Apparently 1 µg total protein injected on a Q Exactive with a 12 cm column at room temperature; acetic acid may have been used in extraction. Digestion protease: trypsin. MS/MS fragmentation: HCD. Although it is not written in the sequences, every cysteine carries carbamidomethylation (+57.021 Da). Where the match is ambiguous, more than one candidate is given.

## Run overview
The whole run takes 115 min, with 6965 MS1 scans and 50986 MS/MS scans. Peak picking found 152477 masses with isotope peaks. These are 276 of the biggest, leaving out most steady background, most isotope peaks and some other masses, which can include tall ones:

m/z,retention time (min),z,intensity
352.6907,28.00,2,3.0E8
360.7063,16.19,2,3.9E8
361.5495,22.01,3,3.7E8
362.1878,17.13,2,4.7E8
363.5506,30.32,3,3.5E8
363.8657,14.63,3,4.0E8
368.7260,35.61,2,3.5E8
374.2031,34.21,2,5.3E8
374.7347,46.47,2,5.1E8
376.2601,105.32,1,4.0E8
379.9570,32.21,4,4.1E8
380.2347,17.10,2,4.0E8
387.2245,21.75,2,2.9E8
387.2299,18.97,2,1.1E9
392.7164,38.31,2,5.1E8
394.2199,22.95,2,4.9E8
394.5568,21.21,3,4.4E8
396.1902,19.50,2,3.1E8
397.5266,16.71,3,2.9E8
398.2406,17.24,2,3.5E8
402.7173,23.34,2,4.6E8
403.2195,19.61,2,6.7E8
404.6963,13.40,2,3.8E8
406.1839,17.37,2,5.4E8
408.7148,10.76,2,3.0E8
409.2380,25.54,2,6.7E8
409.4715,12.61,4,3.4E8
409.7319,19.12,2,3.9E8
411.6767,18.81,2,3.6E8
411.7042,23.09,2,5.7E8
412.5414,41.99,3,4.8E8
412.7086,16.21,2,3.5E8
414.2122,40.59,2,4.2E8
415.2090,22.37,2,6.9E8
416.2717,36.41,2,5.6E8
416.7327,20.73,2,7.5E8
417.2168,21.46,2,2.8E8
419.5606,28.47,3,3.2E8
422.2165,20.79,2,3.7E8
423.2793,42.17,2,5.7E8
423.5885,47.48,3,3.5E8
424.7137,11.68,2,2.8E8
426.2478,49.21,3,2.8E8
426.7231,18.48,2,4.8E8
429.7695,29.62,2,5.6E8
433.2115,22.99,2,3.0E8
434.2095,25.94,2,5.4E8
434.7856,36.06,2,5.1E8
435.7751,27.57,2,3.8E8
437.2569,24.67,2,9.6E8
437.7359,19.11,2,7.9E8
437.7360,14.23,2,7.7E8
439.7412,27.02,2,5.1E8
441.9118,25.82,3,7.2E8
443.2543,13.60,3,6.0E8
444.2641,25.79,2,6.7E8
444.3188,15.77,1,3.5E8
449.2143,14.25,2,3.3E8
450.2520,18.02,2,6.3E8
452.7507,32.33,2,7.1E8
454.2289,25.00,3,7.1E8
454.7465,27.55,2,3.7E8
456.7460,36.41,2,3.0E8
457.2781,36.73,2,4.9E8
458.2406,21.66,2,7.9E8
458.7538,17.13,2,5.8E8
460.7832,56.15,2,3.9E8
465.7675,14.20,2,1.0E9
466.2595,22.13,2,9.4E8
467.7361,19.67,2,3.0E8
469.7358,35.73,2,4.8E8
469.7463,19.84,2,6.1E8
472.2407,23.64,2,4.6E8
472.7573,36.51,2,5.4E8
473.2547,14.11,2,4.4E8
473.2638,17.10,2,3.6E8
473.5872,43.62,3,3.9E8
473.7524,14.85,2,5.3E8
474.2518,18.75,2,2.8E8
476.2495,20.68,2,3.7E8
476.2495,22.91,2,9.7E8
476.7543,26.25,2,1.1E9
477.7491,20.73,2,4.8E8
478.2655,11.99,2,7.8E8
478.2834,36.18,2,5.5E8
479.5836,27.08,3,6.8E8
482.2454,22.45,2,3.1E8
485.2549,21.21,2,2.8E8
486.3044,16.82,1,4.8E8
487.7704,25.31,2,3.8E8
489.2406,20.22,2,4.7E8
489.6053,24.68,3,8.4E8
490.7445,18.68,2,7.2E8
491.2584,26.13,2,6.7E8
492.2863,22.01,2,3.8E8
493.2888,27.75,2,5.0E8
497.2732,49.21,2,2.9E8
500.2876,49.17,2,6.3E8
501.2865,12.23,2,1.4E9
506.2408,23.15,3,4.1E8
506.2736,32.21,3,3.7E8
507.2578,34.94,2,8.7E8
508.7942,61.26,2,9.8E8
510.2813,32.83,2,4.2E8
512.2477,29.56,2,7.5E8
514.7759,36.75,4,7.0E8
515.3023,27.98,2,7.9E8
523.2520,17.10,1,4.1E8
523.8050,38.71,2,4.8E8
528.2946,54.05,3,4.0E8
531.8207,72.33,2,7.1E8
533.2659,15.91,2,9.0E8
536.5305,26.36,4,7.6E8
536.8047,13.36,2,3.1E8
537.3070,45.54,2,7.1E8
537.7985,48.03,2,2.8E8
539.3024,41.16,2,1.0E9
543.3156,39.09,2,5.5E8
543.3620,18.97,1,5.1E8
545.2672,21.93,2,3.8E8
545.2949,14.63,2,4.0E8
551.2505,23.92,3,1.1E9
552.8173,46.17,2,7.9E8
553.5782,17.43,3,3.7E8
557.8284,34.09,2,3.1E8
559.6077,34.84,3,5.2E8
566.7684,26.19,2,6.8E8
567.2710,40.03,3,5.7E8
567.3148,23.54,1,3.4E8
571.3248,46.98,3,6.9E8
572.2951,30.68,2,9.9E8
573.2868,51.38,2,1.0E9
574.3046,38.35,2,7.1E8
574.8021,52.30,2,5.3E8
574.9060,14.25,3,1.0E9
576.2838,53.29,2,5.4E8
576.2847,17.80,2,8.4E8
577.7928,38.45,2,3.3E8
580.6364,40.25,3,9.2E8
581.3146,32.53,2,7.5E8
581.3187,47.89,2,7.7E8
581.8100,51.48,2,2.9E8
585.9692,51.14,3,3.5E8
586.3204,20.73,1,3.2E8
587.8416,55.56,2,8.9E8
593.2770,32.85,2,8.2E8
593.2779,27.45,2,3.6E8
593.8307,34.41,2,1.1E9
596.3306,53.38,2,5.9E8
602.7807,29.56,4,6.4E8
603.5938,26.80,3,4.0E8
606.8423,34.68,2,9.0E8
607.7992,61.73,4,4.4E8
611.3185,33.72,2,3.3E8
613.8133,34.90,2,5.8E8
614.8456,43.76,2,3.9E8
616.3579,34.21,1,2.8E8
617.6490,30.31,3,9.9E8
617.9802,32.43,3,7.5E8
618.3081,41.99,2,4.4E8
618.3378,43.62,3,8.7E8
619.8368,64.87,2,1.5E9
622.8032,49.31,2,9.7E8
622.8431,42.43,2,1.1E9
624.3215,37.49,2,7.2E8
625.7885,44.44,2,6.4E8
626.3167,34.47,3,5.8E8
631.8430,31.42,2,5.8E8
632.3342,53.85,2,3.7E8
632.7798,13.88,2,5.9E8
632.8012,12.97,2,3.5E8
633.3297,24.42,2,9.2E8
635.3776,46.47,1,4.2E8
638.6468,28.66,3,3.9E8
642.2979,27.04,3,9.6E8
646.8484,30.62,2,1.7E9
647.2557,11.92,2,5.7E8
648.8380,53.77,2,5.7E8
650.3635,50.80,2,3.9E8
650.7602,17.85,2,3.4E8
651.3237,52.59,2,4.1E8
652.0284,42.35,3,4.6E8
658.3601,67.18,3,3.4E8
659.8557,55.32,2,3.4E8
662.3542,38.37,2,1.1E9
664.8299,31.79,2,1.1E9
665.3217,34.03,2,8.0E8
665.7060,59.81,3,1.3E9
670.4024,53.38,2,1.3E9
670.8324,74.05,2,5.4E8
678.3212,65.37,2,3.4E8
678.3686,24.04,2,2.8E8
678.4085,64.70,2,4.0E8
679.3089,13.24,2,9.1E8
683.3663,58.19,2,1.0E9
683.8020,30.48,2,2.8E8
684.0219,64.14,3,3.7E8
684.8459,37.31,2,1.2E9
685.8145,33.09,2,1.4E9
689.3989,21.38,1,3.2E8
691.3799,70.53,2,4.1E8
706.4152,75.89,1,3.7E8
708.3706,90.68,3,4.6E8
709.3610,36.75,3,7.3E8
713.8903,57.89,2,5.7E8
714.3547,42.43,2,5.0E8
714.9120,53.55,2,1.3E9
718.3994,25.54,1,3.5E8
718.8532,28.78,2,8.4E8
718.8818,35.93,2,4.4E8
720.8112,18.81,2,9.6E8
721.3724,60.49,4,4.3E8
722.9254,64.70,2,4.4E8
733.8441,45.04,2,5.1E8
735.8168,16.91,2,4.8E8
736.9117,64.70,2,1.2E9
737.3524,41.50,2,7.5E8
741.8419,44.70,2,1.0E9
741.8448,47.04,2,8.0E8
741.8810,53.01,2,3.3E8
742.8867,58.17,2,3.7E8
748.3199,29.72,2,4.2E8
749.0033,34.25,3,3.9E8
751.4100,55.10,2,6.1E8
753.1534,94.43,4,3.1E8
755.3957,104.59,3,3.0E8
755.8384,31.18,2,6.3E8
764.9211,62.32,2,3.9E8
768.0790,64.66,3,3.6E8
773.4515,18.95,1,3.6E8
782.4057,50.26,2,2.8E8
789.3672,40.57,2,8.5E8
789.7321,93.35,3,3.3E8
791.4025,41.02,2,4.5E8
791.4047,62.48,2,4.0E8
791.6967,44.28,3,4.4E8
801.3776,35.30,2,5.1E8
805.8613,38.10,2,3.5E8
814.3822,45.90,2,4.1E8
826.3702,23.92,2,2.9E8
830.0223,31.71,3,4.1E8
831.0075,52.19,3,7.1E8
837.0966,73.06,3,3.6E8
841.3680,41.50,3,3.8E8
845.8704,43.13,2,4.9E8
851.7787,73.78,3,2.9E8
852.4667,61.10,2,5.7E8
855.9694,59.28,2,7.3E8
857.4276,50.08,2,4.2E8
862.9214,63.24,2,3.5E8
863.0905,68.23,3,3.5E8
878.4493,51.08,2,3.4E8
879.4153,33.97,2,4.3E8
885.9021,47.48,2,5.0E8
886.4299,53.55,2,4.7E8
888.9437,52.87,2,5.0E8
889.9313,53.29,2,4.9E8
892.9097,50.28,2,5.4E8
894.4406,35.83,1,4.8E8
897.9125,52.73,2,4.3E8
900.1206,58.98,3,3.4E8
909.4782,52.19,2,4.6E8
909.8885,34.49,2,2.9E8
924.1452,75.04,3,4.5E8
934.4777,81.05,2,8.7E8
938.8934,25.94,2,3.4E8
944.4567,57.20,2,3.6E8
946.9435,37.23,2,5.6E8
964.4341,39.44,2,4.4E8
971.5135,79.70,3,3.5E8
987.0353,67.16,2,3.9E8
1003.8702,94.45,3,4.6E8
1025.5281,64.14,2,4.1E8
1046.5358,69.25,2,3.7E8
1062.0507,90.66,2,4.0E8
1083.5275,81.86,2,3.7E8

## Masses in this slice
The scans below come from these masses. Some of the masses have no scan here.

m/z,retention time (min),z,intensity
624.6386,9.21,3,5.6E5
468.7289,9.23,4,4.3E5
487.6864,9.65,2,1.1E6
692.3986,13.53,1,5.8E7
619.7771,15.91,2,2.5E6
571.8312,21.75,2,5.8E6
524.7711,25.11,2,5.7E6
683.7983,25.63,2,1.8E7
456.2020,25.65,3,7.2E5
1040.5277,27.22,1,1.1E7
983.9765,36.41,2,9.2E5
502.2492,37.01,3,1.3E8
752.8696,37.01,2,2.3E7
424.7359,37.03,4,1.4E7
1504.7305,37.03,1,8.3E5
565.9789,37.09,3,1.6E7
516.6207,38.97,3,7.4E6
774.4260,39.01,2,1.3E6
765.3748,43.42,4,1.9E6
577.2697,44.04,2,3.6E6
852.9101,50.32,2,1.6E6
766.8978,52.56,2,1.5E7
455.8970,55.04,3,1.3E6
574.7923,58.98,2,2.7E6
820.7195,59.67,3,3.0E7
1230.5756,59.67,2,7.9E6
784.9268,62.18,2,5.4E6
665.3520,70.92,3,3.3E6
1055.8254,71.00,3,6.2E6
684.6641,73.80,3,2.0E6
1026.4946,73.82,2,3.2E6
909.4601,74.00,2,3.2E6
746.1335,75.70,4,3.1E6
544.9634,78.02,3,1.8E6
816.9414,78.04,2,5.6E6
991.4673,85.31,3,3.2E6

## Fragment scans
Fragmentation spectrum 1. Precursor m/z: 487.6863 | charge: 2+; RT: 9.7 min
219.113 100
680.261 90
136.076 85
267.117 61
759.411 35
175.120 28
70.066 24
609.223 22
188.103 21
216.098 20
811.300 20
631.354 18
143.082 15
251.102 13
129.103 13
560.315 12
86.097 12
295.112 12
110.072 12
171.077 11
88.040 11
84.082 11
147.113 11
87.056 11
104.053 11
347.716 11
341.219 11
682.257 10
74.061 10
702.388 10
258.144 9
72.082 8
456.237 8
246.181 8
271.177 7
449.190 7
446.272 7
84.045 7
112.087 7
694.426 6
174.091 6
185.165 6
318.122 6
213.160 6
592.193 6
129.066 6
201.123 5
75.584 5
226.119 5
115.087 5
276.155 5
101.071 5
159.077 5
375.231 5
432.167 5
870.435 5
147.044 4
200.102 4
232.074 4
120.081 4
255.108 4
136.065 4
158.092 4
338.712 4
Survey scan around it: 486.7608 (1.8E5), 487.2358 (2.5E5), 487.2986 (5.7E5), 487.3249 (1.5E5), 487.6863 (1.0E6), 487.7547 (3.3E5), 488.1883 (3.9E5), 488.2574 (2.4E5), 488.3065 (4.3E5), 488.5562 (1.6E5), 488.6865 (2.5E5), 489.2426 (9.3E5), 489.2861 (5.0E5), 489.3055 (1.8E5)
Call: YMACNCR (prob. 99%)
Marked peaks: imm N = 87.06, imm M = 104.05, imm R-NH3 = 112.09, imm Y = 136.08, y1-NH3+ = 158.09, y1+ = 175.12, a2+ = 267.12, b2+ = 295.11, y2-NH3+ = 318.12, y3-NH3+ = 432.17, y3+ = 449.19, y4-NH3+ = 592.19, y4+ = 609.22, y5+ = 680.26, y6+ = 811.30

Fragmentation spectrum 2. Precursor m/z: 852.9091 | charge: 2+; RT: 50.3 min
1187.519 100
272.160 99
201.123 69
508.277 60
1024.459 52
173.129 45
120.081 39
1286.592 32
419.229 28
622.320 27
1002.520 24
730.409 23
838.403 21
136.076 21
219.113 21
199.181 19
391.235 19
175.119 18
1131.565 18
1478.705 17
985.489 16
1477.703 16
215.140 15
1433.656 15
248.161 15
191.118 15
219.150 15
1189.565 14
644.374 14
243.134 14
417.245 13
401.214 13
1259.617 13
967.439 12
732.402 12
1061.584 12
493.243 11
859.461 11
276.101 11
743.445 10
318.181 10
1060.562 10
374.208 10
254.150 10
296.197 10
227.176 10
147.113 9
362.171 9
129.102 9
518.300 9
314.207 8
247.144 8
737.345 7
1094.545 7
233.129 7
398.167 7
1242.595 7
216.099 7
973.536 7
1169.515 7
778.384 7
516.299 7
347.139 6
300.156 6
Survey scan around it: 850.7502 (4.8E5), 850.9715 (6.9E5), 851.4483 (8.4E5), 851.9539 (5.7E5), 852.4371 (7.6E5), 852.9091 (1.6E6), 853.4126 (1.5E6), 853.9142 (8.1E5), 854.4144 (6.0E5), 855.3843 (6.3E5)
Call: SLAFVYGETDNPYTK (prob. 99%)
Marked peaks: imm F = 120.08, y1-H2O+ = 129.10, imm Y = 136.08, y1+ = 147.11, a2+ = 173.13, int(AF-CO) = 191.12, b2+ = 201.12, int(AF) = 219.11, int(FV-CO) = 219.15, int(FV) = 247.14, y2+ = 248.16, b3-H2O+ = 254.15, b3+ = 272.16, int(AFV) = 318.18, int(PYT) = 362.17, a4+ = 391.24, b4-H2O+ = 401.21, b4+ = 419.23, y4+ = 508.28, b5+ = 518.30, y5+ = 622.32, y6+ = 737.35, y7+ = 838.40, y8+ = 967.44, y9+ = 1024.46, y10-H2O+ = 1169.52, y10+ = 1187.52, y11+ = 1286.59, y12+ = 1433.66

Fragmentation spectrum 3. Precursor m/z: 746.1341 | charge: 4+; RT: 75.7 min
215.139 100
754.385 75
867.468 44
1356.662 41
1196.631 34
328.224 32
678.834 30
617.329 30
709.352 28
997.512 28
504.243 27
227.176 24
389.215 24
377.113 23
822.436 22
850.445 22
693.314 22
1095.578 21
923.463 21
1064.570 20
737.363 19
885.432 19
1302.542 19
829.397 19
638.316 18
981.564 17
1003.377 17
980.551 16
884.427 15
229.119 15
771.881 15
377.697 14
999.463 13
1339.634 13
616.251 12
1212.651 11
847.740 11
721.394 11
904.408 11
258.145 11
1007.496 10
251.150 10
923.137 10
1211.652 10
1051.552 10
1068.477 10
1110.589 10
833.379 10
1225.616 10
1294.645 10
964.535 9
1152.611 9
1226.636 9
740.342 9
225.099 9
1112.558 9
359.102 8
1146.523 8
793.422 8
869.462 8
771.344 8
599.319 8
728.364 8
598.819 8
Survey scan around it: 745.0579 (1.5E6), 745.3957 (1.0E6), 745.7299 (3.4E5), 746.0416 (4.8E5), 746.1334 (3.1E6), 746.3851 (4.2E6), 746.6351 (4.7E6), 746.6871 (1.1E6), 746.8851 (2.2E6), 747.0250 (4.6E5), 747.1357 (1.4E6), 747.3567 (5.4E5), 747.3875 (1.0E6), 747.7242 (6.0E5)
Call: TLLIVSHDQGFLDSVCTDIIHLDNQK (prob. 99%)
Marked peaks: b2+ = 215.14, int(SH) = 225.10, int(LL) = 227.18, int(LD) = 229.12, int(IH) = 251.15, y2-NH3+ = 258.15, b3+ = 328.22, int(CTD-H2O) = 359.10, int(CTD) = 377.11, y6++ = 377.70, y3+ = 389.22, y4+ = 504.24, y10++ = 598.82, y5-H2O+ = 599.32, y5+ = 617.33, y11++ = 678.83, y12++ = 728.36, y6-NH3+ = 737.36, y6+ = 754.39, y13++ = 771.88, y14++ = 829.40, y22+++ = 847.74, y7-NH3+ = 850.45, y7+ = 867.47, y23+++ = 885.43, y24+++ = 923.14, y24+++ isotope = 923.46, y8+ = 980.55, b10+ = 1064.57, y9+ = 1095.58, y10+ = 1196.63, b11+ = 1211.65, b11+ isotope = 1212.65, y11-NH3+ = 1339.63, y11+ = 1356.66
Further peaks fit a co-eluting peptide: KGEADEEEDLDALLASFQEK/3 at m/z 746.36, with y5+ = 638.32, y6+ = 709.35, y7+ = 822.44, b12+ = 1302.54

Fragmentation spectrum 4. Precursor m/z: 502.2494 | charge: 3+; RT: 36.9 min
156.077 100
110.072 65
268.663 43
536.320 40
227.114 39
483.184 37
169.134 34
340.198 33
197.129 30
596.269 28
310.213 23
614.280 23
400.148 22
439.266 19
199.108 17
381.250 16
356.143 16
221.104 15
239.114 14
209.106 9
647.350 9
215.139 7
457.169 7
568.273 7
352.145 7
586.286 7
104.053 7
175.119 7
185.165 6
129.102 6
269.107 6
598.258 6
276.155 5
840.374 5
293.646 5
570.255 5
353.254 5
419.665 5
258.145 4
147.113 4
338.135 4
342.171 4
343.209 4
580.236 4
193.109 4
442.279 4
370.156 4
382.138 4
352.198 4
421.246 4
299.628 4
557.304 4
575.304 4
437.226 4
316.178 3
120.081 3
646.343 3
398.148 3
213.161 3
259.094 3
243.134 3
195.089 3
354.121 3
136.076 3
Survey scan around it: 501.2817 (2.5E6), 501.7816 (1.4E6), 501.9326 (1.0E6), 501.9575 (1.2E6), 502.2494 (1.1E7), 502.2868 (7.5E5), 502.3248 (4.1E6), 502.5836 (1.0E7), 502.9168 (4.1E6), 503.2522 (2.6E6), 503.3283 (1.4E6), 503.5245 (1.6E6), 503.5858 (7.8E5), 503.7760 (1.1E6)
Call: MMHTIPEEPVLAH (prob. 99%)
Marked peaks: imm M = 104.05, imm H = 110.07, y1+ = 156.08, int(PV-CO) = 169.13, int(VL-CO) = 185.17, int(PV) = 197.13, int(VL) = 213.16, int(TI) = 215.14, int(HT-H2O) = 221.10, y2+ = 227.11, int(HT) = 239.11, int(EE) = 259.09, y5++ = 268.66, int(MH) = 269.11, int(PVL) = 310.21, int(PEE-H2O) = 338.14, y3+ = 340.20, int(MHT-H2O) = 352.15, int(HTI) = 352.20, int(PEE) = 356.14, int(MHT) = 370.16, int(PVLA) = 381.25, b3-H2O+ = 382.14, b3+ = 400.15, y8-H2O++ = 437.23, y4+ = 439.27, b4-H2O+ = 483.18, y5+ = 536.32, a5+ = 586.29, b5-H2O+ = 596.27, b5+ = 614.28, y6-H2O+ = 647.35, b7+ = 840.37

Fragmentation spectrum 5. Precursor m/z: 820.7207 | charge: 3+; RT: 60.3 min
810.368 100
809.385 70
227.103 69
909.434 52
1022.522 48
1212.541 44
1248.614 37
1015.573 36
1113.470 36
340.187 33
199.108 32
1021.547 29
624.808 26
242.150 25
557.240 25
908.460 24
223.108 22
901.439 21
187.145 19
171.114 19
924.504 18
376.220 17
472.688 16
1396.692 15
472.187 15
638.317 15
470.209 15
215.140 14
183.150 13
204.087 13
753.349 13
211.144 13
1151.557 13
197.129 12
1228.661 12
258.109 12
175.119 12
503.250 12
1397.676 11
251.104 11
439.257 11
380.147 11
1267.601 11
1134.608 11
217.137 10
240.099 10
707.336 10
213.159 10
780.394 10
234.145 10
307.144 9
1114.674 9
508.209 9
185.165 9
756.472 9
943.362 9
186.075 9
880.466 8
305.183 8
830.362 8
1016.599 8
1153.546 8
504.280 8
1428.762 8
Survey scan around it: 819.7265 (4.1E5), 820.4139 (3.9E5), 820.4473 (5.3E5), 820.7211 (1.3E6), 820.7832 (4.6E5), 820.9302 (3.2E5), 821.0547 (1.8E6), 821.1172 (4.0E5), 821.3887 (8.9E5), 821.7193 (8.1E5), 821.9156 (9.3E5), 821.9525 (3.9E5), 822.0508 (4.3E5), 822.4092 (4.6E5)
Call: LGPDGKGEDEDVPELVGDFDAASK (prob. 99%)
Marked peaks: b2+ = 171.11, y2+ = 234.15, int(DAA) = 258.11, y3+ = 305.18, int(PEL) = 340.19, y4+ = 376.22, int(VPEL) = 439.26, y10-NH3++ = 503.25, b11++ = 557.24, y12++ = 624.81, y6+ = 638.32, y7+ = 753.35, y8+ = 810.37, y9+ = 909.43, y10+ = 1022.52, b11+ = 1113.47, y11+ = 1151.56, b12+ = 1212.54, y12+ = 1248.61

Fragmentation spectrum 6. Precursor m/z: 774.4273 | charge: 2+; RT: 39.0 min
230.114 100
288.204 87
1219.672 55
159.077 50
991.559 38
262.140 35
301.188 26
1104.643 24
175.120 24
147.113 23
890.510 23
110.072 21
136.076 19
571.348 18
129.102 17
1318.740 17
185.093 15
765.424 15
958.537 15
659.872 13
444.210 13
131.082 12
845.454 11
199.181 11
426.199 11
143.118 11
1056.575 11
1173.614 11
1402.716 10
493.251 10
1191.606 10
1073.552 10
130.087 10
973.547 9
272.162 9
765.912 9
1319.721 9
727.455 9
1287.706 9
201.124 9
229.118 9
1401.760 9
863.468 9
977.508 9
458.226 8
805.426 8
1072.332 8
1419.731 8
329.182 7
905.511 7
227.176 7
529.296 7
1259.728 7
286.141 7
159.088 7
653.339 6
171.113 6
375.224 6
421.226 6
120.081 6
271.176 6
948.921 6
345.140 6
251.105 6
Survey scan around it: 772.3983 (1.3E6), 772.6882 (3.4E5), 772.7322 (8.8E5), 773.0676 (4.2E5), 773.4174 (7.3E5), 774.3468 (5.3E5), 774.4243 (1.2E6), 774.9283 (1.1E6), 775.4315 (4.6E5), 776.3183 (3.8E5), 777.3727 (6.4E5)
Call: TGAVDLTYRPVIDK (prob. 99%)
Marked peaks: y1-H2O+ = 129.10, y1-NH3+ = 130.09, a2+ = 131.08, imm Y = 136.08, int(AV-CO) = 143.12, y1+ = 147.11, b2+ = 159.08, int(AV) = 171.11, int(DL-CO) = 201.12, int(DL) = 229.12, b3+ = 230.11, y2+ = 262.14, int(AVD) = 286.14, a4+ = 301.19, b4+ = 329.18, y3+ = 375.22, b5-H2O+ = 426.20, b5+ = 444.21, y5+ = 571.35, y11++ = 659.87, y6+ = 727.46, parent-H2O++ = 765.42, parent-NH3++ = 765.91, y7+ = 890.51, y8-H2O+ = 973.55, b9+ = 977.51, y8+ = 991.56, y9+ = 1104.64, y10+ = 1219.67, y11+ = 1318.74

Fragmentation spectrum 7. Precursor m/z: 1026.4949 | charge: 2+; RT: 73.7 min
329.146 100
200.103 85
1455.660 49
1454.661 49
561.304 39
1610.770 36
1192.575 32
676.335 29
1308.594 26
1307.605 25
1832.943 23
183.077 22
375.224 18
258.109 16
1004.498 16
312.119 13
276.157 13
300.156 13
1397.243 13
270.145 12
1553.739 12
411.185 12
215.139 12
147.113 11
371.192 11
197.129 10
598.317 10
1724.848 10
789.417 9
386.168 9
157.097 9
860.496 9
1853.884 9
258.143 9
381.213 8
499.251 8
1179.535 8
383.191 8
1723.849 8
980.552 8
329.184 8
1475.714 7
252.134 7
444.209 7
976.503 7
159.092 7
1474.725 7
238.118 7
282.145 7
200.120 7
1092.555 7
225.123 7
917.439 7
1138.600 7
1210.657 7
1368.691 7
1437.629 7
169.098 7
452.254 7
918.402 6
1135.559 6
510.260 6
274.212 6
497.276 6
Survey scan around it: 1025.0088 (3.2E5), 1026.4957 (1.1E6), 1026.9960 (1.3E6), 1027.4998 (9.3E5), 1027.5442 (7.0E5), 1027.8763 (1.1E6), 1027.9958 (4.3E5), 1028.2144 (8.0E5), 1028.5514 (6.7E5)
Call: AQEIGVFDGMNTLDWVEK (prob. 99%)
Marked peaks: y1+ = 147.11, int(GV) = 157.10, imm W = 159.09, b2-NH3+ = 183.08, int(TL-H2O) = 197.13, b2+ = 200.10, int(TL) = 215.14, int(QE) = 258.11, y2-H2O+ = 258.14, y2+ = 276.16, int(EIG-H2O) = 282.15, int(EIG) = 300.16, b3-NH3+ = 312.12, b3+ = 329.15, int(NTL) = 329.18, int(QEI) = 371.19, y3+ = 375.22, int(NTLD) = 444.21, b5+ = 499.25, y4+ = 561.30, b6+ = 598.32, y5+ = 676.34, y6+ = 789.42, b9+ = 917.44, y8+ = 1004.50, y9+ = 1135.56, y10+ = 1192.58, y11+ = 1307.61, y12-NH3+ = 1437.63, y12+ = 1454.66, y12+ isotope = 1455.66, y13+ = 1553.74, y14+ = 1610.77, y15+ = 1723.85, y15+ isotope = 1724.85

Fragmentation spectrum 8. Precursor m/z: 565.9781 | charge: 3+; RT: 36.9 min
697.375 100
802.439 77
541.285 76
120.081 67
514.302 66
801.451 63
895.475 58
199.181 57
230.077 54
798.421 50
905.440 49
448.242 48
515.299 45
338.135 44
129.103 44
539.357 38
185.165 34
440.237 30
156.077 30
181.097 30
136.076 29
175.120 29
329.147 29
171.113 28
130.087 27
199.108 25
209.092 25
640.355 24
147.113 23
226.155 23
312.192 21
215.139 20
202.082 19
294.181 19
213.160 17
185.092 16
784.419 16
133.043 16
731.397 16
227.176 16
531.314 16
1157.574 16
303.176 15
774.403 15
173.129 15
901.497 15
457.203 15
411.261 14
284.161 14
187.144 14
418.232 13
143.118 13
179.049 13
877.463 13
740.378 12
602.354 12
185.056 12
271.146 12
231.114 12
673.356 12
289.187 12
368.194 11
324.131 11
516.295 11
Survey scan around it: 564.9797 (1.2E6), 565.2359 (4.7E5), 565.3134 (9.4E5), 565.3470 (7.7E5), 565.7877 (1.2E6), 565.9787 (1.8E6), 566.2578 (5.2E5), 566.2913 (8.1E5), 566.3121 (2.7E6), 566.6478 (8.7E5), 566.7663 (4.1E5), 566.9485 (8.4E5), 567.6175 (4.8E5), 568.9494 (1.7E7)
Call: KPTLVFDPTGVTHQR (prob. 99%)
Marked peaks: imm F = 120.08, y1+ = 175.12, b2+ = 226.16, y4++ = 271.15, int(PTL-H2O) = 294.18, y2+ = 303.18, int(PTL) = 312.19, int(PTLV) = 411.26, y3+ = 440.24, y8++ = 448.24, b5+ = 539.36, y4+ = 541.29, y5+ = 640.36, int(PTLVFD) = 673.36, y6+ = 697.38, y14++ = 784.42, y7+ = 798.42, b7+ = 801.45, y8-H2O+ = 877.46, y8+ = 895.48, y10+ = 1157.57

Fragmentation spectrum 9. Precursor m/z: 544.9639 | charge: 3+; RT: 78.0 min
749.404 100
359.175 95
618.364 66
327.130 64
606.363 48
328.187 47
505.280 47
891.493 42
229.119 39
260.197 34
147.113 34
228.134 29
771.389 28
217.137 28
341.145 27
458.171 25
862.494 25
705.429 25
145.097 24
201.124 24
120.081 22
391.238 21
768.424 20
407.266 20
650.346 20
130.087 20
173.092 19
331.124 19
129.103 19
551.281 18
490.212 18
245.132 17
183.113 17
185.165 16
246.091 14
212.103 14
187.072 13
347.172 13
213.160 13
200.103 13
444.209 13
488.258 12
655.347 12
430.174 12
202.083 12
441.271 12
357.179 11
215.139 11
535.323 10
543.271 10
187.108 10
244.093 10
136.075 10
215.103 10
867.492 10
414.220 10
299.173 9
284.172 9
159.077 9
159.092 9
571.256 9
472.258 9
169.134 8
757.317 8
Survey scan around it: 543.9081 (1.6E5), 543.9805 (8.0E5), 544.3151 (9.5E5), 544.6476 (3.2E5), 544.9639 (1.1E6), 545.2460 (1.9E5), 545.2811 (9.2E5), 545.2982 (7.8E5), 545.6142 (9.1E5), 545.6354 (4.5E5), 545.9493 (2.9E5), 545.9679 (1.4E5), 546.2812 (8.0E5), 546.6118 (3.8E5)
Call: LDVLSNELMINMLK (prob. 99%)
Marked peaks: y1-H2O+ = 129.10, y1-NH3+ = 130.09, y1+ = 147.11, a2+ = 201.12, b2+ = 229.12, y2+ = 260.20, b3+ = 328.19, int(SNE) = 331.12, int(NEL) = 357.18, int(MIN) = 359.18, y3+ = 391.24, b4+ = 441.27, int(LSNE) = 444.21, int(LMIN) = 472.26, y4-NH3+ = 488.26, int(MINM) = 490.21, y4+ = 505.28, y5+ = 618.36, y6+ = 749.40, b7+ = 771.39, y7+ = 862.49
Further peaks fit a co-eluting peptide: ATPNDMIGEVAQFIK/3 at m/z 545.28, with b2+ = 173.09, y3+ = 407.27, y4+ = 535.32, y5+ = 606.36, y6+ = 705.43, y8+ = 891.49

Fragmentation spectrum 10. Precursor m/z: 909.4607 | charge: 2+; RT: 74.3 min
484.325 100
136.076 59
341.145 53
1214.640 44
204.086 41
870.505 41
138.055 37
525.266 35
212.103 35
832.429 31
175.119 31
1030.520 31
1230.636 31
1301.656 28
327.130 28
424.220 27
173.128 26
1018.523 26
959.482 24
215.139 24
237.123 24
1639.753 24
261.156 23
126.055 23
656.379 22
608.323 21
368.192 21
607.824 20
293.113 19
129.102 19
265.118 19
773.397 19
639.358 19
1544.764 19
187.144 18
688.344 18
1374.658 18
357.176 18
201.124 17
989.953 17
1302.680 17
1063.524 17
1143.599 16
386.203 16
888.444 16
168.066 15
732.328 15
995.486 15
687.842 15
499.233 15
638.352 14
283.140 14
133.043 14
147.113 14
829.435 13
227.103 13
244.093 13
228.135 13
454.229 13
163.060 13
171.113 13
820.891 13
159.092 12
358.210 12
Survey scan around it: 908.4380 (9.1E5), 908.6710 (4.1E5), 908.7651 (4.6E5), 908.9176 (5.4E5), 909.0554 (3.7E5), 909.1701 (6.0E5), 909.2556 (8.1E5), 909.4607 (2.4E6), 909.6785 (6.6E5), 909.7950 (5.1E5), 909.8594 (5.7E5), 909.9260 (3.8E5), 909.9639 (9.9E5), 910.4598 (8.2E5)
Call: SLGGAMASLAASYITYNK (prob. 99%)
Marked peaks: y1-H2O+ = 129.10, imm Y = 136.08, y1+ = 147.11, a2+ = 173.13, b2+ = 201.12, int(LGG) = 228.14, y2+ = 261.16, a5+ = 358.21, b5-H2O+ = 368.19, b5+ = 386.20, y3+ = 424.22, b6-H2O+ = 499.23, y4+ = 525.27, y5+ = 638.35, y7+ = 888.44, y8+ = 959.48, y9+ = 1030.52, y10+ = 1143.60, y11+ = 1230.64

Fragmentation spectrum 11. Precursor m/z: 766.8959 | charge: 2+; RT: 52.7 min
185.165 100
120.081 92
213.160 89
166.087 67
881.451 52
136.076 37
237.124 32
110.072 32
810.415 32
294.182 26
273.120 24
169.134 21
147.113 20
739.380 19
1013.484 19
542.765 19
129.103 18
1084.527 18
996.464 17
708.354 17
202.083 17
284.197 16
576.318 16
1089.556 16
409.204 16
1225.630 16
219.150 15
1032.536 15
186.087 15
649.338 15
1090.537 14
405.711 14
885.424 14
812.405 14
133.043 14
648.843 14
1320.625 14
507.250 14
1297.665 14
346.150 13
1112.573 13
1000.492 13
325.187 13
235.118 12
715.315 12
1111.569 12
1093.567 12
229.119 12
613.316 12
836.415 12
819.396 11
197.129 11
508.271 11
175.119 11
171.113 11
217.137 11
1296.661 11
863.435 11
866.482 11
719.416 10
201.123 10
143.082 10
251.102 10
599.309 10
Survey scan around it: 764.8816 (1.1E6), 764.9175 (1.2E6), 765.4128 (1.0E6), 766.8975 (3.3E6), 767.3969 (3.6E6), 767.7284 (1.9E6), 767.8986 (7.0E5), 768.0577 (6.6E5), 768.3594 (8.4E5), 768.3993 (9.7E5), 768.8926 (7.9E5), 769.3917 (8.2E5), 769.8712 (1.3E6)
Call: VLAQGIHFSASNAAF (prob. 99%)
Marked peaks: imm H = 110.07, imm F = 120.08, int(AA) = 143.08, y1+ = 166.09, int(GI) = 171.11, a2+ = 185.17, int(QG) = 186.09, int(SN) = 202.08, b2+ = 213.16, y2+ = 237.12, int(ASN) = 273.12, b3+ = 284.20, b12++ = 613.32, b13++ = 648.84, y14-H2O++ = 708.35, b7+ = 719.42, b8+ = 866.48, b11-H2O+ = 1093.57, b11+ = 1111.57, b11+ isotope = 1112.57, b12+ = 1225.63, b13+ = 1296.66, b13+ isotope = 1297.67, y13+ = 1320.63

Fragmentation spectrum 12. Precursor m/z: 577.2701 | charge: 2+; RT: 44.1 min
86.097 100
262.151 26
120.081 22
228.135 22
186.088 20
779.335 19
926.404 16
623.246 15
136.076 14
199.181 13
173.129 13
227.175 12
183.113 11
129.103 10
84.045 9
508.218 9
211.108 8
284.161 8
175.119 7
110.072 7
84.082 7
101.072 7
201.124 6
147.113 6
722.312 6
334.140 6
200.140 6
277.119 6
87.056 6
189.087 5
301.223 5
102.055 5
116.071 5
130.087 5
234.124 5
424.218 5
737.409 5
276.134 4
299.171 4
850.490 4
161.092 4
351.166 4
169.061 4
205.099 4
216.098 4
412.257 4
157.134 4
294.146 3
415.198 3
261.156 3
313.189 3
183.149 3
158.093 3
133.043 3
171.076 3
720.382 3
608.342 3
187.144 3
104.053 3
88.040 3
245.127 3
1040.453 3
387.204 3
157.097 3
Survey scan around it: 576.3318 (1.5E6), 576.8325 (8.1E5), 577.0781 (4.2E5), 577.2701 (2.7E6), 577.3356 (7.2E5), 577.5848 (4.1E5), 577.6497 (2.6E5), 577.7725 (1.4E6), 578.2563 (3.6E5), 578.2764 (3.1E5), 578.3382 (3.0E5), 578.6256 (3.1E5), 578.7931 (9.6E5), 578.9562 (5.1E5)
Call: LNFGVDMDSR (prob. 99%)
Marked peaks: imm L/I = 86.10, imm N = 87.06, imm D = 88.04, imm M = 104.05, imm F = 120.08, int(GV-CO) = 129.10, int(GV) = 157.10, y1-NH3+ = 158.09, y1+ = 175.12, a2+ = 200.14, int(FG) = 205.10, b2-NH3+ = 211.11, b2+ = 228.14, y2-NH3+ = 245.13, y2+ = 262.15, b4-NH3+ = 415.20, y4+ = 508.22, y5+ = 623.25, y6+ = 722.31, y7+ = 779.34, y8+ = 926.40, y9+ = 1040.45

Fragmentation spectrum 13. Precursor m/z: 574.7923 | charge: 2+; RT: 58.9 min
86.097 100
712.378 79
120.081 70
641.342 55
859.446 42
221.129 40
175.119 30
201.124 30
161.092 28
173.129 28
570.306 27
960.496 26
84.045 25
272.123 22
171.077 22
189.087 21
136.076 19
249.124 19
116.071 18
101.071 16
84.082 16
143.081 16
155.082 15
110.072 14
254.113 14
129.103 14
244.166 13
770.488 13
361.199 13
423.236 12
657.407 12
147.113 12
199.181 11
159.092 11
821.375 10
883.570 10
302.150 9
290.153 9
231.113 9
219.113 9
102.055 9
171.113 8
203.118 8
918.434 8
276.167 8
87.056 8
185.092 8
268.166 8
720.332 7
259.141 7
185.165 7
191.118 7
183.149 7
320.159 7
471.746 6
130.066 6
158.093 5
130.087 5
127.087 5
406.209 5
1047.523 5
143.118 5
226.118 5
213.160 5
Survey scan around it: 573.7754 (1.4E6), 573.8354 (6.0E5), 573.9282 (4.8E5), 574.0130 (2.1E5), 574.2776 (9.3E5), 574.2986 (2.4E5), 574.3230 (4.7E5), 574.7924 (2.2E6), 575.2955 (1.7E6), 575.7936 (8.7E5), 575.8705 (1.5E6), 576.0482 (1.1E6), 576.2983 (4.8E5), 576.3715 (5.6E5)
Call: TSTFAAFFTR (prob. 99%)
Marked peaks: imm F = 120.08, int(AA) = 143.08, y1-NH3+ = 158.09, a2+ = 161.09, b2-H2O+ = 171.08, y1+ = 175.12, b2+ = 189.09, int(FA-CO) = 191.12, int(FA) = 219.11, int(TF-CO) = 221.13, int(TF-H2O) = 231.11, int(TF) = 249.12, y2-NH3+ = 259.14, b3-H2O+ = 272.12, y2+ = 276.17, int(TFA-H2O) = 302.15, int(TFA) = 320.16, y3-NH3+ = 406.21, y3+ = 423.24, y8-H2O++ = 471.75, y4+ = 570.31, y5+ = 641.34, y6+ = 712.38, y7+ = 859.45, y8+ = 960.50, y9+ = 1047.52

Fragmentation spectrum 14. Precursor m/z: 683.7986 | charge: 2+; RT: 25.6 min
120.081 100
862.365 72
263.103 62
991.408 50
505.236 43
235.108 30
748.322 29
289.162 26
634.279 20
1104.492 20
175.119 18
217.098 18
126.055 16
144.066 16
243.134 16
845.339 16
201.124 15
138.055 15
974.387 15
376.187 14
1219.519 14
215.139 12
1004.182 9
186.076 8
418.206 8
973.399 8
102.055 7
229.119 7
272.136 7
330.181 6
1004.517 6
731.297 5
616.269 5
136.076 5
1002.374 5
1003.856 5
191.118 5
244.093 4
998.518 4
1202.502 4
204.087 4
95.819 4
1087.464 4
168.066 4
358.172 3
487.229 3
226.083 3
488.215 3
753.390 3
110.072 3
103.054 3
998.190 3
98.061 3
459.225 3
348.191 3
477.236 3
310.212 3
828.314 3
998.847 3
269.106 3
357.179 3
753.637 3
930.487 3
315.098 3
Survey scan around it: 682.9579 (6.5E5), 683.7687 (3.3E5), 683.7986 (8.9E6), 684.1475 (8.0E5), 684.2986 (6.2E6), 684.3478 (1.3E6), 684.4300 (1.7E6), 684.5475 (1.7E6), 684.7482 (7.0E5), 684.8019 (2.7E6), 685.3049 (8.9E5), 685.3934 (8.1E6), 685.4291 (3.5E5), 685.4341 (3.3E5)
Call: FDLENNESENR (prob. 99%)
Marked peaks: imm E = 102.06, imm F = 120.08, y1+ = 175.12, int(DL-CO) = 201.12, int(LE-CO) = 215.14, int(EN-H2O) = 226.08, int(DL) = 229.12, a2+ = 235.11, int(LE) = 243.13, int(EN) = 244.09, b2+ = 263.10, y2-NH3+ = 272.14, y2+ = 289.16, a3+ = 348.19, int(LEN) = 357.18, b3-H2O+ = 358.17, b3+ = 376.19, y3+ = 418.21, y4-H2O+ = 487.23, y4-NH3+ = 488.22, y5-H2O+ = 616.27, y5+ = 634.28, y6-NH3+ = 731.30, y6+ = 748.32, b7-NH3+ = 845.34, b7+ = 862.37, y8-H2O+ = 973.40, y8-NH3+ = 974.39, y8+ = 991.41, y9-NH3+ = 1087.46, y9+ = 1104.49, y10-NH3+ = 1202.50, y10+ = 1219.52

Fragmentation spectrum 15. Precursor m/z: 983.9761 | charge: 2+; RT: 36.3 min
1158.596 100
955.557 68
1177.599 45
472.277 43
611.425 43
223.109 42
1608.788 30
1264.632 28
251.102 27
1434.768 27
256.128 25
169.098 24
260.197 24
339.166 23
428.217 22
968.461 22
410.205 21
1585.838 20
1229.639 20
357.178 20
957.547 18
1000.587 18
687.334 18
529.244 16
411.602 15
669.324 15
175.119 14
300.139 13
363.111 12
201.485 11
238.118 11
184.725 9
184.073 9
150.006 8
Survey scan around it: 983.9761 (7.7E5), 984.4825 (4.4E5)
Call: SYMPASTAPTSASATAPDLK (prob. 90%)
Marked peaks: a2+ = 223.11, int(PAS-H2O) = 238.12, b2+ = 251.10, int(PAS) = 256.13, y2+ = 260.20, int(MPA) = 300.14, int(PAST) = 357.18, int(PASTA) = 428.22, y4+ = 472.28, y12+ = 1158.60, y13+ = 1229.64

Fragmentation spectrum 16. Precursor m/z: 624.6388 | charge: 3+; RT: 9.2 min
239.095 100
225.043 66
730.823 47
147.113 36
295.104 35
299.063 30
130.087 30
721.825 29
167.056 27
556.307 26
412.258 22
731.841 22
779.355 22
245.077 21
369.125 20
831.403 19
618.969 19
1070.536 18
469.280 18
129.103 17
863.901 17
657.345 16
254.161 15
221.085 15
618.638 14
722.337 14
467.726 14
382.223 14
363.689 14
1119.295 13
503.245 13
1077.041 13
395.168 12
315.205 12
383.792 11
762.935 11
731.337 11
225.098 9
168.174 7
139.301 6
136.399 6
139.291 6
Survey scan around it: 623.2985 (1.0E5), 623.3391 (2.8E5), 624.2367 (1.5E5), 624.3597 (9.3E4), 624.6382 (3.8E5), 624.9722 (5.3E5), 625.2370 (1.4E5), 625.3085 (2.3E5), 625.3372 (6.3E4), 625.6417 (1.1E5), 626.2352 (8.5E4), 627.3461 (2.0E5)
Call: RPQFQSSSSSSHSGPPAK (prob. 99%)
Marked peaks: y1-H2O+ = 129.10, y1-NH3+ = 130.09, y1+ = 147.11, int(SH) = 225.10, b2+ = 254.16, y3+ = 315.21, b6-H2O++ = 363.69, b3+ = 382.22, y4+ = 412.26, y5+ = 469.28, b9++ = 503.25, y6+ = 556.31, parent-H2O+++ = 618.64, parent-NH3+++ = 618.97, b5+ = 657.35, b14-H2O++ = 721.83, b14++ = 730.82, b15++ = 779.36, b7+ = 831.40

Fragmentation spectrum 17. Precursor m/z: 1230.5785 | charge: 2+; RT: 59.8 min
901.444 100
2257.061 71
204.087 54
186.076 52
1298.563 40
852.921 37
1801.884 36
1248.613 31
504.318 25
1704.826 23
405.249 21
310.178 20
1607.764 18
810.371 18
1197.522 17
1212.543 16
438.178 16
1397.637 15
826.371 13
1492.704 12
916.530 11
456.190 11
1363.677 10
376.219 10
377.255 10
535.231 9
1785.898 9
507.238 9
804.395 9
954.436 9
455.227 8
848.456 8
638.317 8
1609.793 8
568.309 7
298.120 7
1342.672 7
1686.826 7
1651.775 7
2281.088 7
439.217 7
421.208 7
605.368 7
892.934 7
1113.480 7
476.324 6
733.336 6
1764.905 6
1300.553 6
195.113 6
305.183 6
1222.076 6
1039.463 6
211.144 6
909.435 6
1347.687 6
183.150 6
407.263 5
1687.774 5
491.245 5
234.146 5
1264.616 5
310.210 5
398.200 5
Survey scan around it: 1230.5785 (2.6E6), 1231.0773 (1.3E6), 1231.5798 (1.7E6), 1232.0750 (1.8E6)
The same neutral mass as scan 5, at another charge and at about the same time. Shared peaks include scan 5's b12+, y2+, y3+, y4+, y6+, y8+, y9+ and y12+.
Call: LGPDGKGEDEDVPELVGDFDAASK (prob. 90%)
Marked peaks: y2+ = 234.15, y3+ = 305.18, y4+ = 376.22, y5+ = 491.25, b6+ = 568.31, y6+ = 638.32, y8+ = 810.37, y9+ = 909.44, b11+ = 1113.48, b12+ = 1212.54, parent-NH3++ = 1222.08, y12+ = 1248.61, y13+ = 1347.69

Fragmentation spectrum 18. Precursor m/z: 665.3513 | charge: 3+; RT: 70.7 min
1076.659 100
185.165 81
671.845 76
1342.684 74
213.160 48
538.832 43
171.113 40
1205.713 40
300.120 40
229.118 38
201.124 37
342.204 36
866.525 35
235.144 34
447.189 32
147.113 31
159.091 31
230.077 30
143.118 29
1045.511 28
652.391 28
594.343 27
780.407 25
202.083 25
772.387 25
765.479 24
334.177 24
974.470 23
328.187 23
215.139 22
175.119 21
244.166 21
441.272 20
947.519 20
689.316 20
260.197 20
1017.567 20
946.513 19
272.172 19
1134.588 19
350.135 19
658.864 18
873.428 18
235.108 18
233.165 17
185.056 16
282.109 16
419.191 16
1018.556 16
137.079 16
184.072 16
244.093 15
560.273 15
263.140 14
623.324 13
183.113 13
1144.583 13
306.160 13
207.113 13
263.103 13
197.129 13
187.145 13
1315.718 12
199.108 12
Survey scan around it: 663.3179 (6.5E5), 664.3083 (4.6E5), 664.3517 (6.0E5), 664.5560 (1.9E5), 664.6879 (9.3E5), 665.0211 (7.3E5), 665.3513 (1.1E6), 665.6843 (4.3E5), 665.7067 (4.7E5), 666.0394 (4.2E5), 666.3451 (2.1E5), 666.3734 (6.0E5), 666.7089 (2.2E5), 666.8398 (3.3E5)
Call: NDPSDFIEPLTLNHILR (prob. 90%)
Marked peaks: y1+ = 175.12, a2+ = 202.08, b2+ = 230.08, int(DPS-H2O) = 282.11, int(DPS) = 300.12, int(SDF) = 350.14, int(PSDF) = 447.19, y9++ = 538.83, int(PSDFI) = 560.27, y10-H2O++ = 594.34, y5+ = 652.39, int(PSDFIE) = 689.32, y6+ = 765.48, y7+ = 866.53, y9+ = 1076.66, y10+ = 1205.71
Further peaks fit a co-eluting peptide: LVLDIVPTVATTHVTEMR/3 at m/z 665.70, with b2+ = 213.16, y2+ = 306.16, b4+ = 441.27, y7+ = 873.43, y8+ = 974.47, y9+ = 1045.51, y10+ = 1144.58, y12+ = 1342.68

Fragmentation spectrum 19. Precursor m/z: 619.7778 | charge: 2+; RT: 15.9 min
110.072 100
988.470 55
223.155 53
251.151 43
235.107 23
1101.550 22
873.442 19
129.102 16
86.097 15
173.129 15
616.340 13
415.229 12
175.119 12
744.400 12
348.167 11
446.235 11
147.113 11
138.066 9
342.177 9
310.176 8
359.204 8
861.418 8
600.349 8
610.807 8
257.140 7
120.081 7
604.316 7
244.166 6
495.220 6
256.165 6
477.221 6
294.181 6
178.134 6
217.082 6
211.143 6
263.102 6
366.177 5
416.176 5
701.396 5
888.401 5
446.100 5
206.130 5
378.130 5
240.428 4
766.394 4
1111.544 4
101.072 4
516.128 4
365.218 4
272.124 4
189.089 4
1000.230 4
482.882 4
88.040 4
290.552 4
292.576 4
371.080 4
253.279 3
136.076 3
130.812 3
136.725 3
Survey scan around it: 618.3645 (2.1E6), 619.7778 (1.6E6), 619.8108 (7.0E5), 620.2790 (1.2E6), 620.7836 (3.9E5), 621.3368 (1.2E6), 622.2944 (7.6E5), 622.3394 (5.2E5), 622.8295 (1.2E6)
Call: DFDCTGKPNGK (prob. 90%)
Marked peaks: a1+ = 88.04, imm F = 120.08, y1-H2O+ = 129.10, y1+ = 147.11, a2+ = 235.11, b2+ = 263.10, b3+ = 378.13, y4+ = 415.23, y6+ = 600.35, y7+ = 701.40, y8+ = 861.42

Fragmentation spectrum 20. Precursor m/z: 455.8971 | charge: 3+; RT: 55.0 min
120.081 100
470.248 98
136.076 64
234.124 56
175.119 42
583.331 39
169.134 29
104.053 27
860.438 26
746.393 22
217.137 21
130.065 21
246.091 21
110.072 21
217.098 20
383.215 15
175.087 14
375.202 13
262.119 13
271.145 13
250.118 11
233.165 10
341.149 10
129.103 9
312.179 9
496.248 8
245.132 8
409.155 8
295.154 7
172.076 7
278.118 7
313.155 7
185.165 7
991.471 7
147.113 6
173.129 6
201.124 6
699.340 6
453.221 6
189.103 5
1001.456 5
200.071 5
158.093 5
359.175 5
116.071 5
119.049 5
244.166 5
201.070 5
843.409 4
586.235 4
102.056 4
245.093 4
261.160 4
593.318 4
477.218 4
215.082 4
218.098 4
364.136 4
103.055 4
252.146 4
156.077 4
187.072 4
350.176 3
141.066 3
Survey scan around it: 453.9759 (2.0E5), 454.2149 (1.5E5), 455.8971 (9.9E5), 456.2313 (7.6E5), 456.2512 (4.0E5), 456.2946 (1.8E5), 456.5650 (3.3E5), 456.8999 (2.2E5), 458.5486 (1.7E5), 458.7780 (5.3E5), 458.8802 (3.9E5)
Call: NFLMNYLSAHR (prob. 99%)
Marked peaks: imm M = 104.05, imm H = 110.07, imm F = 120.08, imm Y = 136.08, y1-NH3+ = 158.09, int(LS-CO) = 173.13, y1+ = 175.12, int(LS) = 201.12, int(LM-CO) = 217.14, int(MN-CO) = 218.10, int(FL-CO) = 233.17, a2+ = 234.12, b2-NH3+ = 245.09, int(LM) = 245.13, int(MN) = 246.09, int(FL) = 261.16, b2+ = 262.12, y2-NH3+ = 295.15, y2+ = 312.18, int(LMN) = 359.18, b3+ = 375.20, y3+ = 383.22, int(MNY) = 409.16, y4-NH3+ = 453.22, y4+ = 470.25, y5+ = 583.33, y6+ = 746.39, y7-NH3+ = 843.41, y7+ = 860.44, y8+ = 991.47

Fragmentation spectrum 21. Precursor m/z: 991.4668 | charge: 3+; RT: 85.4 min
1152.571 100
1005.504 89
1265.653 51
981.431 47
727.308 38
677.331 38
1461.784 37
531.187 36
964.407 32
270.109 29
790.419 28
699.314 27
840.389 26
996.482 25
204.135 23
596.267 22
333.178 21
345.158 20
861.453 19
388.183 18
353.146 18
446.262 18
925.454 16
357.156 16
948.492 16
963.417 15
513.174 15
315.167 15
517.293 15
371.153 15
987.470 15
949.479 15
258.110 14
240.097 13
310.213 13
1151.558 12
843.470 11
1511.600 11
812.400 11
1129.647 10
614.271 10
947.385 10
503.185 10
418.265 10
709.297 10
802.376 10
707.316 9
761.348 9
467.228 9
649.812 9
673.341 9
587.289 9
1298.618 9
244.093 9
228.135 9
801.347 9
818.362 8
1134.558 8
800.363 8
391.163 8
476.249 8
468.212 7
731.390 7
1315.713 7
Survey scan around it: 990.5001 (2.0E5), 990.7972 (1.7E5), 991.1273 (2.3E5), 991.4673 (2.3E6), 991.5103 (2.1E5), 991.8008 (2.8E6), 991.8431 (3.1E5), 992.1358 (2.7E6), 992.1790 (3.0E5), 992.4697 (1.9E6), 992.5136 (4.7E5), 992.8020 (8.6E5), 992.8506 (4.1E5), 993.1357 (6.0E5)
Call: EQLNEFGYPGDTCPVIFGSALCALEGK (prob. 99%)
Marked peaks: y2+ = 204.14, int(LN) = 228.14, b2-H2O+ = 240.10, int(NE) = 244.09, b2+ = 258.11, int(PGD) = 270.11, int(PVI) = 310.21, y3-H2O+ = 315.17, y3+ = 333.18, int(ALC) = 345.16, int(CPV) = 357.16, int(NEF) = 391.16, y4+ = 446.26, b4-H2O+ = 467.23, b4-NH3+ = 468.21, y5+ = 517.29, int(PGDTC) = 531.19, b5-H2O+ = 596.27, b5+ = 614.27, y6+ = 677.33, y14++ = 731.39, b6+ = 761.35, y7+ = 790.42, b7-H2O+ = 800.36, b7-NH3+ = 801.35, b7+ = 818.36, y8+ = 861.45, y9+ = 948.49, b8-H2O+ = 963.42, b8-NH3+ = 964.41, b8+ = 981.43, y19-H2O++ = 987.47, y19++ = 996.48, y10+ = 1005.50, y11-H2O+ = 1134.56, y11+ = 1152.57, y12+ = 1265.65, y14+ = 1461.78, b13+ = 1511.60

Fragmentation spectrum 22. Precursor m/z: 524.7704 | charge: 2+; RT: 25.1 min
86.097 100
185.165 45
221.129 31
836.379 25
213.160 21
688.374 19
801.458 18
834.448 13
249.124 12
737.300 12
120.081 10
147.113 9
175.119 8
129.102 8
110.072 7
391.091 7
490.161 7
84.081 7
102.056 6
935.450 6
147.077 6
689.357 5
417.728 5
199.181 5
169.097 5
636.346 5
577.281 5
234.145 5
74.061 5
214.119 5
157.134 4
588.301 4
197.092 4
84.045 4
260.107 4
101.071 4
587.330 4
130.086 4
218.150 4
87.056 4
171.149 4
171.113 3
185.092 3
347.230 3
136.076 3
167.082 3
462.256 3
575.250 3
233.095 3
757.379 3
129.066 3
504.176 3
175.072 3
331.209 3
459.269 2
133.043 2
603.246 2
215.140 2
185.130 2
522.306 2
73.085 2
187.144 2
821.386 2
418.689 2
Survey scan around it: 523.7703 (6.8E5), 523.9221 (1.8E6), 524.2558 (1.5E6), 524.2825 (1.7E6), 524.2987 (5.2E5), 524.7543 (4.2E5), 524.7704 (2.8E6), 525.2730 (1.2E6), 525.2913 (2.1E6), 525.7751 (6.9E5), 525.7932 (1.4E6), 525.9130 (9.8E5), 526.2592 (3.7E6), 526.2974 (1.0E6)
Call: IVVCDDISK (prob. 99%)
Marked peaks: imm K-NH3 = 84.08, imm L/I = 86.10, y1-H2O+ = 129.10, y1-NH3+ = 130.09, imm C(cam) = 133.04, y1+ = 147.11, a2+ = 185.17, b2+ = 213.16, y2+ = 234.15, int(VC) = 260.11, y3+ = 347.23, int(CDD) = 391.09, y7++ = 418.69, y4+ = 462.26, int(VCDD) = 490.16, int(CDDI) = 504.18, y5+ = 577.28, y7+ = 836.38, y8+ = 935.45

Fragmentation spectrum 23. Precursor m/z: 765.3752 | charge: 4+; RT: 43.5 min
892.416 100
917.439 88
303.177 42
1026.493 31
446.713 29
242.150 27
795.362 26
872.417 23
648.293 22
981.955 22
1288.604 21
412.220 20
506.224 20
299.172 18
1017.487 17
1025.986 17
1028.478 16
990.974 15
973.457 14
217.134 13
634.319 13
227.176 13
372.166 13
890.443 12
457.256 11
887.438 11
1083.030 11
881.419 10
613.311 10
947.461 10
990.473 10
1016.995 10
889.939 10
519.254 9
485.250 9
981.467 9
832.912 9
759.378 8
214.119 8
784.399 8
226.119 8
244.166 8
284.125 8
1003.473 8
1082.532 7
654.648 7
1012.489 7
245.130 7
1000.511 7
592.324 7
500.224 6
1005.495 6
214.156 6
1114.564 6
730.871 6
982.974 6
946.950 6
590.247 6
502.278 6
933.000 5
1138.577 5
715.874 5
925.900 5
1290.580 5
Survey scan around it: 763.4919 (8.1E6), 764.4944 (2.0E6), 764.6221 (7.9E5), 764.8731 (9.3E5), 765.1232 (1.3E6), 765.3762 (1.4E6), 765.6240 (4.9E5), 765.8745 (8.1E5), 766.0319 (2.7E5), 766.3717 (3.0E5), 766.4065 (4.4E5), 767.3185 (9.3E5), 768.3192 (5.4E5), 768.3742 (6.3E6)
Call: VNLQHSSDTRPPQGFNNSALPFETDQR selected as M+3 (prob. 99%)
Marked peaks: b2+ = 214.12, int(LQ-CO) = 214.16, int(PF-CO) = 217.13, int(PQ) = 226.12, int(LQ) = 242.15, int(PF) = 245.13, y2+ = 303.18, y7++ = 446.71, y4+ = 519.25, int(PFETD) = 590.25, b5+ = 592.32, y5+ = 648.29, b13++ = 730.87, b14++ = 759.38, y6+ = 795.36, b15++ = 832.91, b8+ = 881.42, b16++ = 889.94, b16++ isotope = 890.44, y7+ = 892.42, b17++ = 946.95, b18-H2O++ = 981.47, b18-NH3++ = 981.96, b18++ = 990.47, b18++ isotope = 990.97, y8+ = 1005.50, b19-H2O++ = 1017.00, b19-NH3++ = 1017.49, b19++ = 1025.99, b19++ isotope = 1026.49, b20++ = 1082.53, b20++ isotope = 1083.03, b10+ = 1138.58

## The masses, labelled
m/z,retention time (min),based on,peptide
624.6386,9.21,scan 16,RPQFQSSSSSSHSGPPAK
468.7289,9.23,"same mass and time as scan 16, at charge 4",RPQFQSSSSSSHSGPPAK
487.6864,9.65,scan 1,YMACNCR
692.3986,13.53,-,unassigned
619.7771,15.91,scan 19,DFDCTGKPNGK
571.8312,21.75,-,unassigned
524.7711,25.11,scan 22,IVVCDDISK
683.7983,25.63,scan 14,FDLENNESENR
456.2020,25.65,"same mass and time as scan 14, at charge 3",FDLENNESENR
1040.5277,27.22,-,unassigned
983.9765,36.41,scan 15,SYMPASTAPTSASATAPDLK
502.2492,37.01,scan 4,MMHTIPEEPVLAH
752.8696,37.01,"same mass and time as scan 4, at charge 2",MMHTIPEEPVLAH
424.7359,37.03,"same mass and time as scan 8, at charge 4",KPTLVFDPTGVTHQR
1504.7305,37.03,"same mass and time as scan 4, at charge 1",MMHTIPEEPVLAH
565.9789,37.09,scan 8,KPTLVFDPTGVTHQR
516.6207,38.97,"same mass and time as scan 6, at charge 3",TGAVDLTYRPVIDK
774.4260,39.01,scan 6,TGAVDLTYRPVIDK
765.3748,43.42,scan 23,VNLQHSSDTRPPQGFNNSALPFETDQR selected as M+3
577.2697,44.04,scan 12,LNFGVDMDSR
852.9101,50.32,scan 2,SLAFVYGETDNPYTK
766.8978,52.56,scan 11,VLAQGIHFSASNAAF
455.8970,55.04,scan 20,NFLMNYLSAHR
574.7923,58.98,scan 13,TSTFAAFFTR
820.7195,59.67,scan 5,LGPDGKGEDEDVPELVGDFDAASK
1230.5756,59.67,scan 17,LGPDGKGEDEDVPELVGDFDAASK
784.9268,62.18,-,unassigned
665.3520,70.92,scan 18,NDPSDFIEPLTLNHILR
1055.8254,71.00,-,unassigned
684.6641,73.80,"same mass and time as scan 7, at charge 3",AQEIGVFDGMNTLDWVEK
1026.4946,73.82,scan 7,AQEIGVFDGMNTLDWVEK
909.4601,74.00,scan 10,SLGGAMASLAASYITYNK
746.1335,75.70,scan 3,TLLIVSHDQGFLDSVCTDIIHLDNQK
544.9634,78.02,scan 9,LDVLSNELMINMLK
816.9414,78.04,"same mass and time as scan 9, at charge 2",LDVLSNELMINMLK
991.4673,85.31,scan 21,EQLNEFGYPGDTCPVIFGSALCALEGK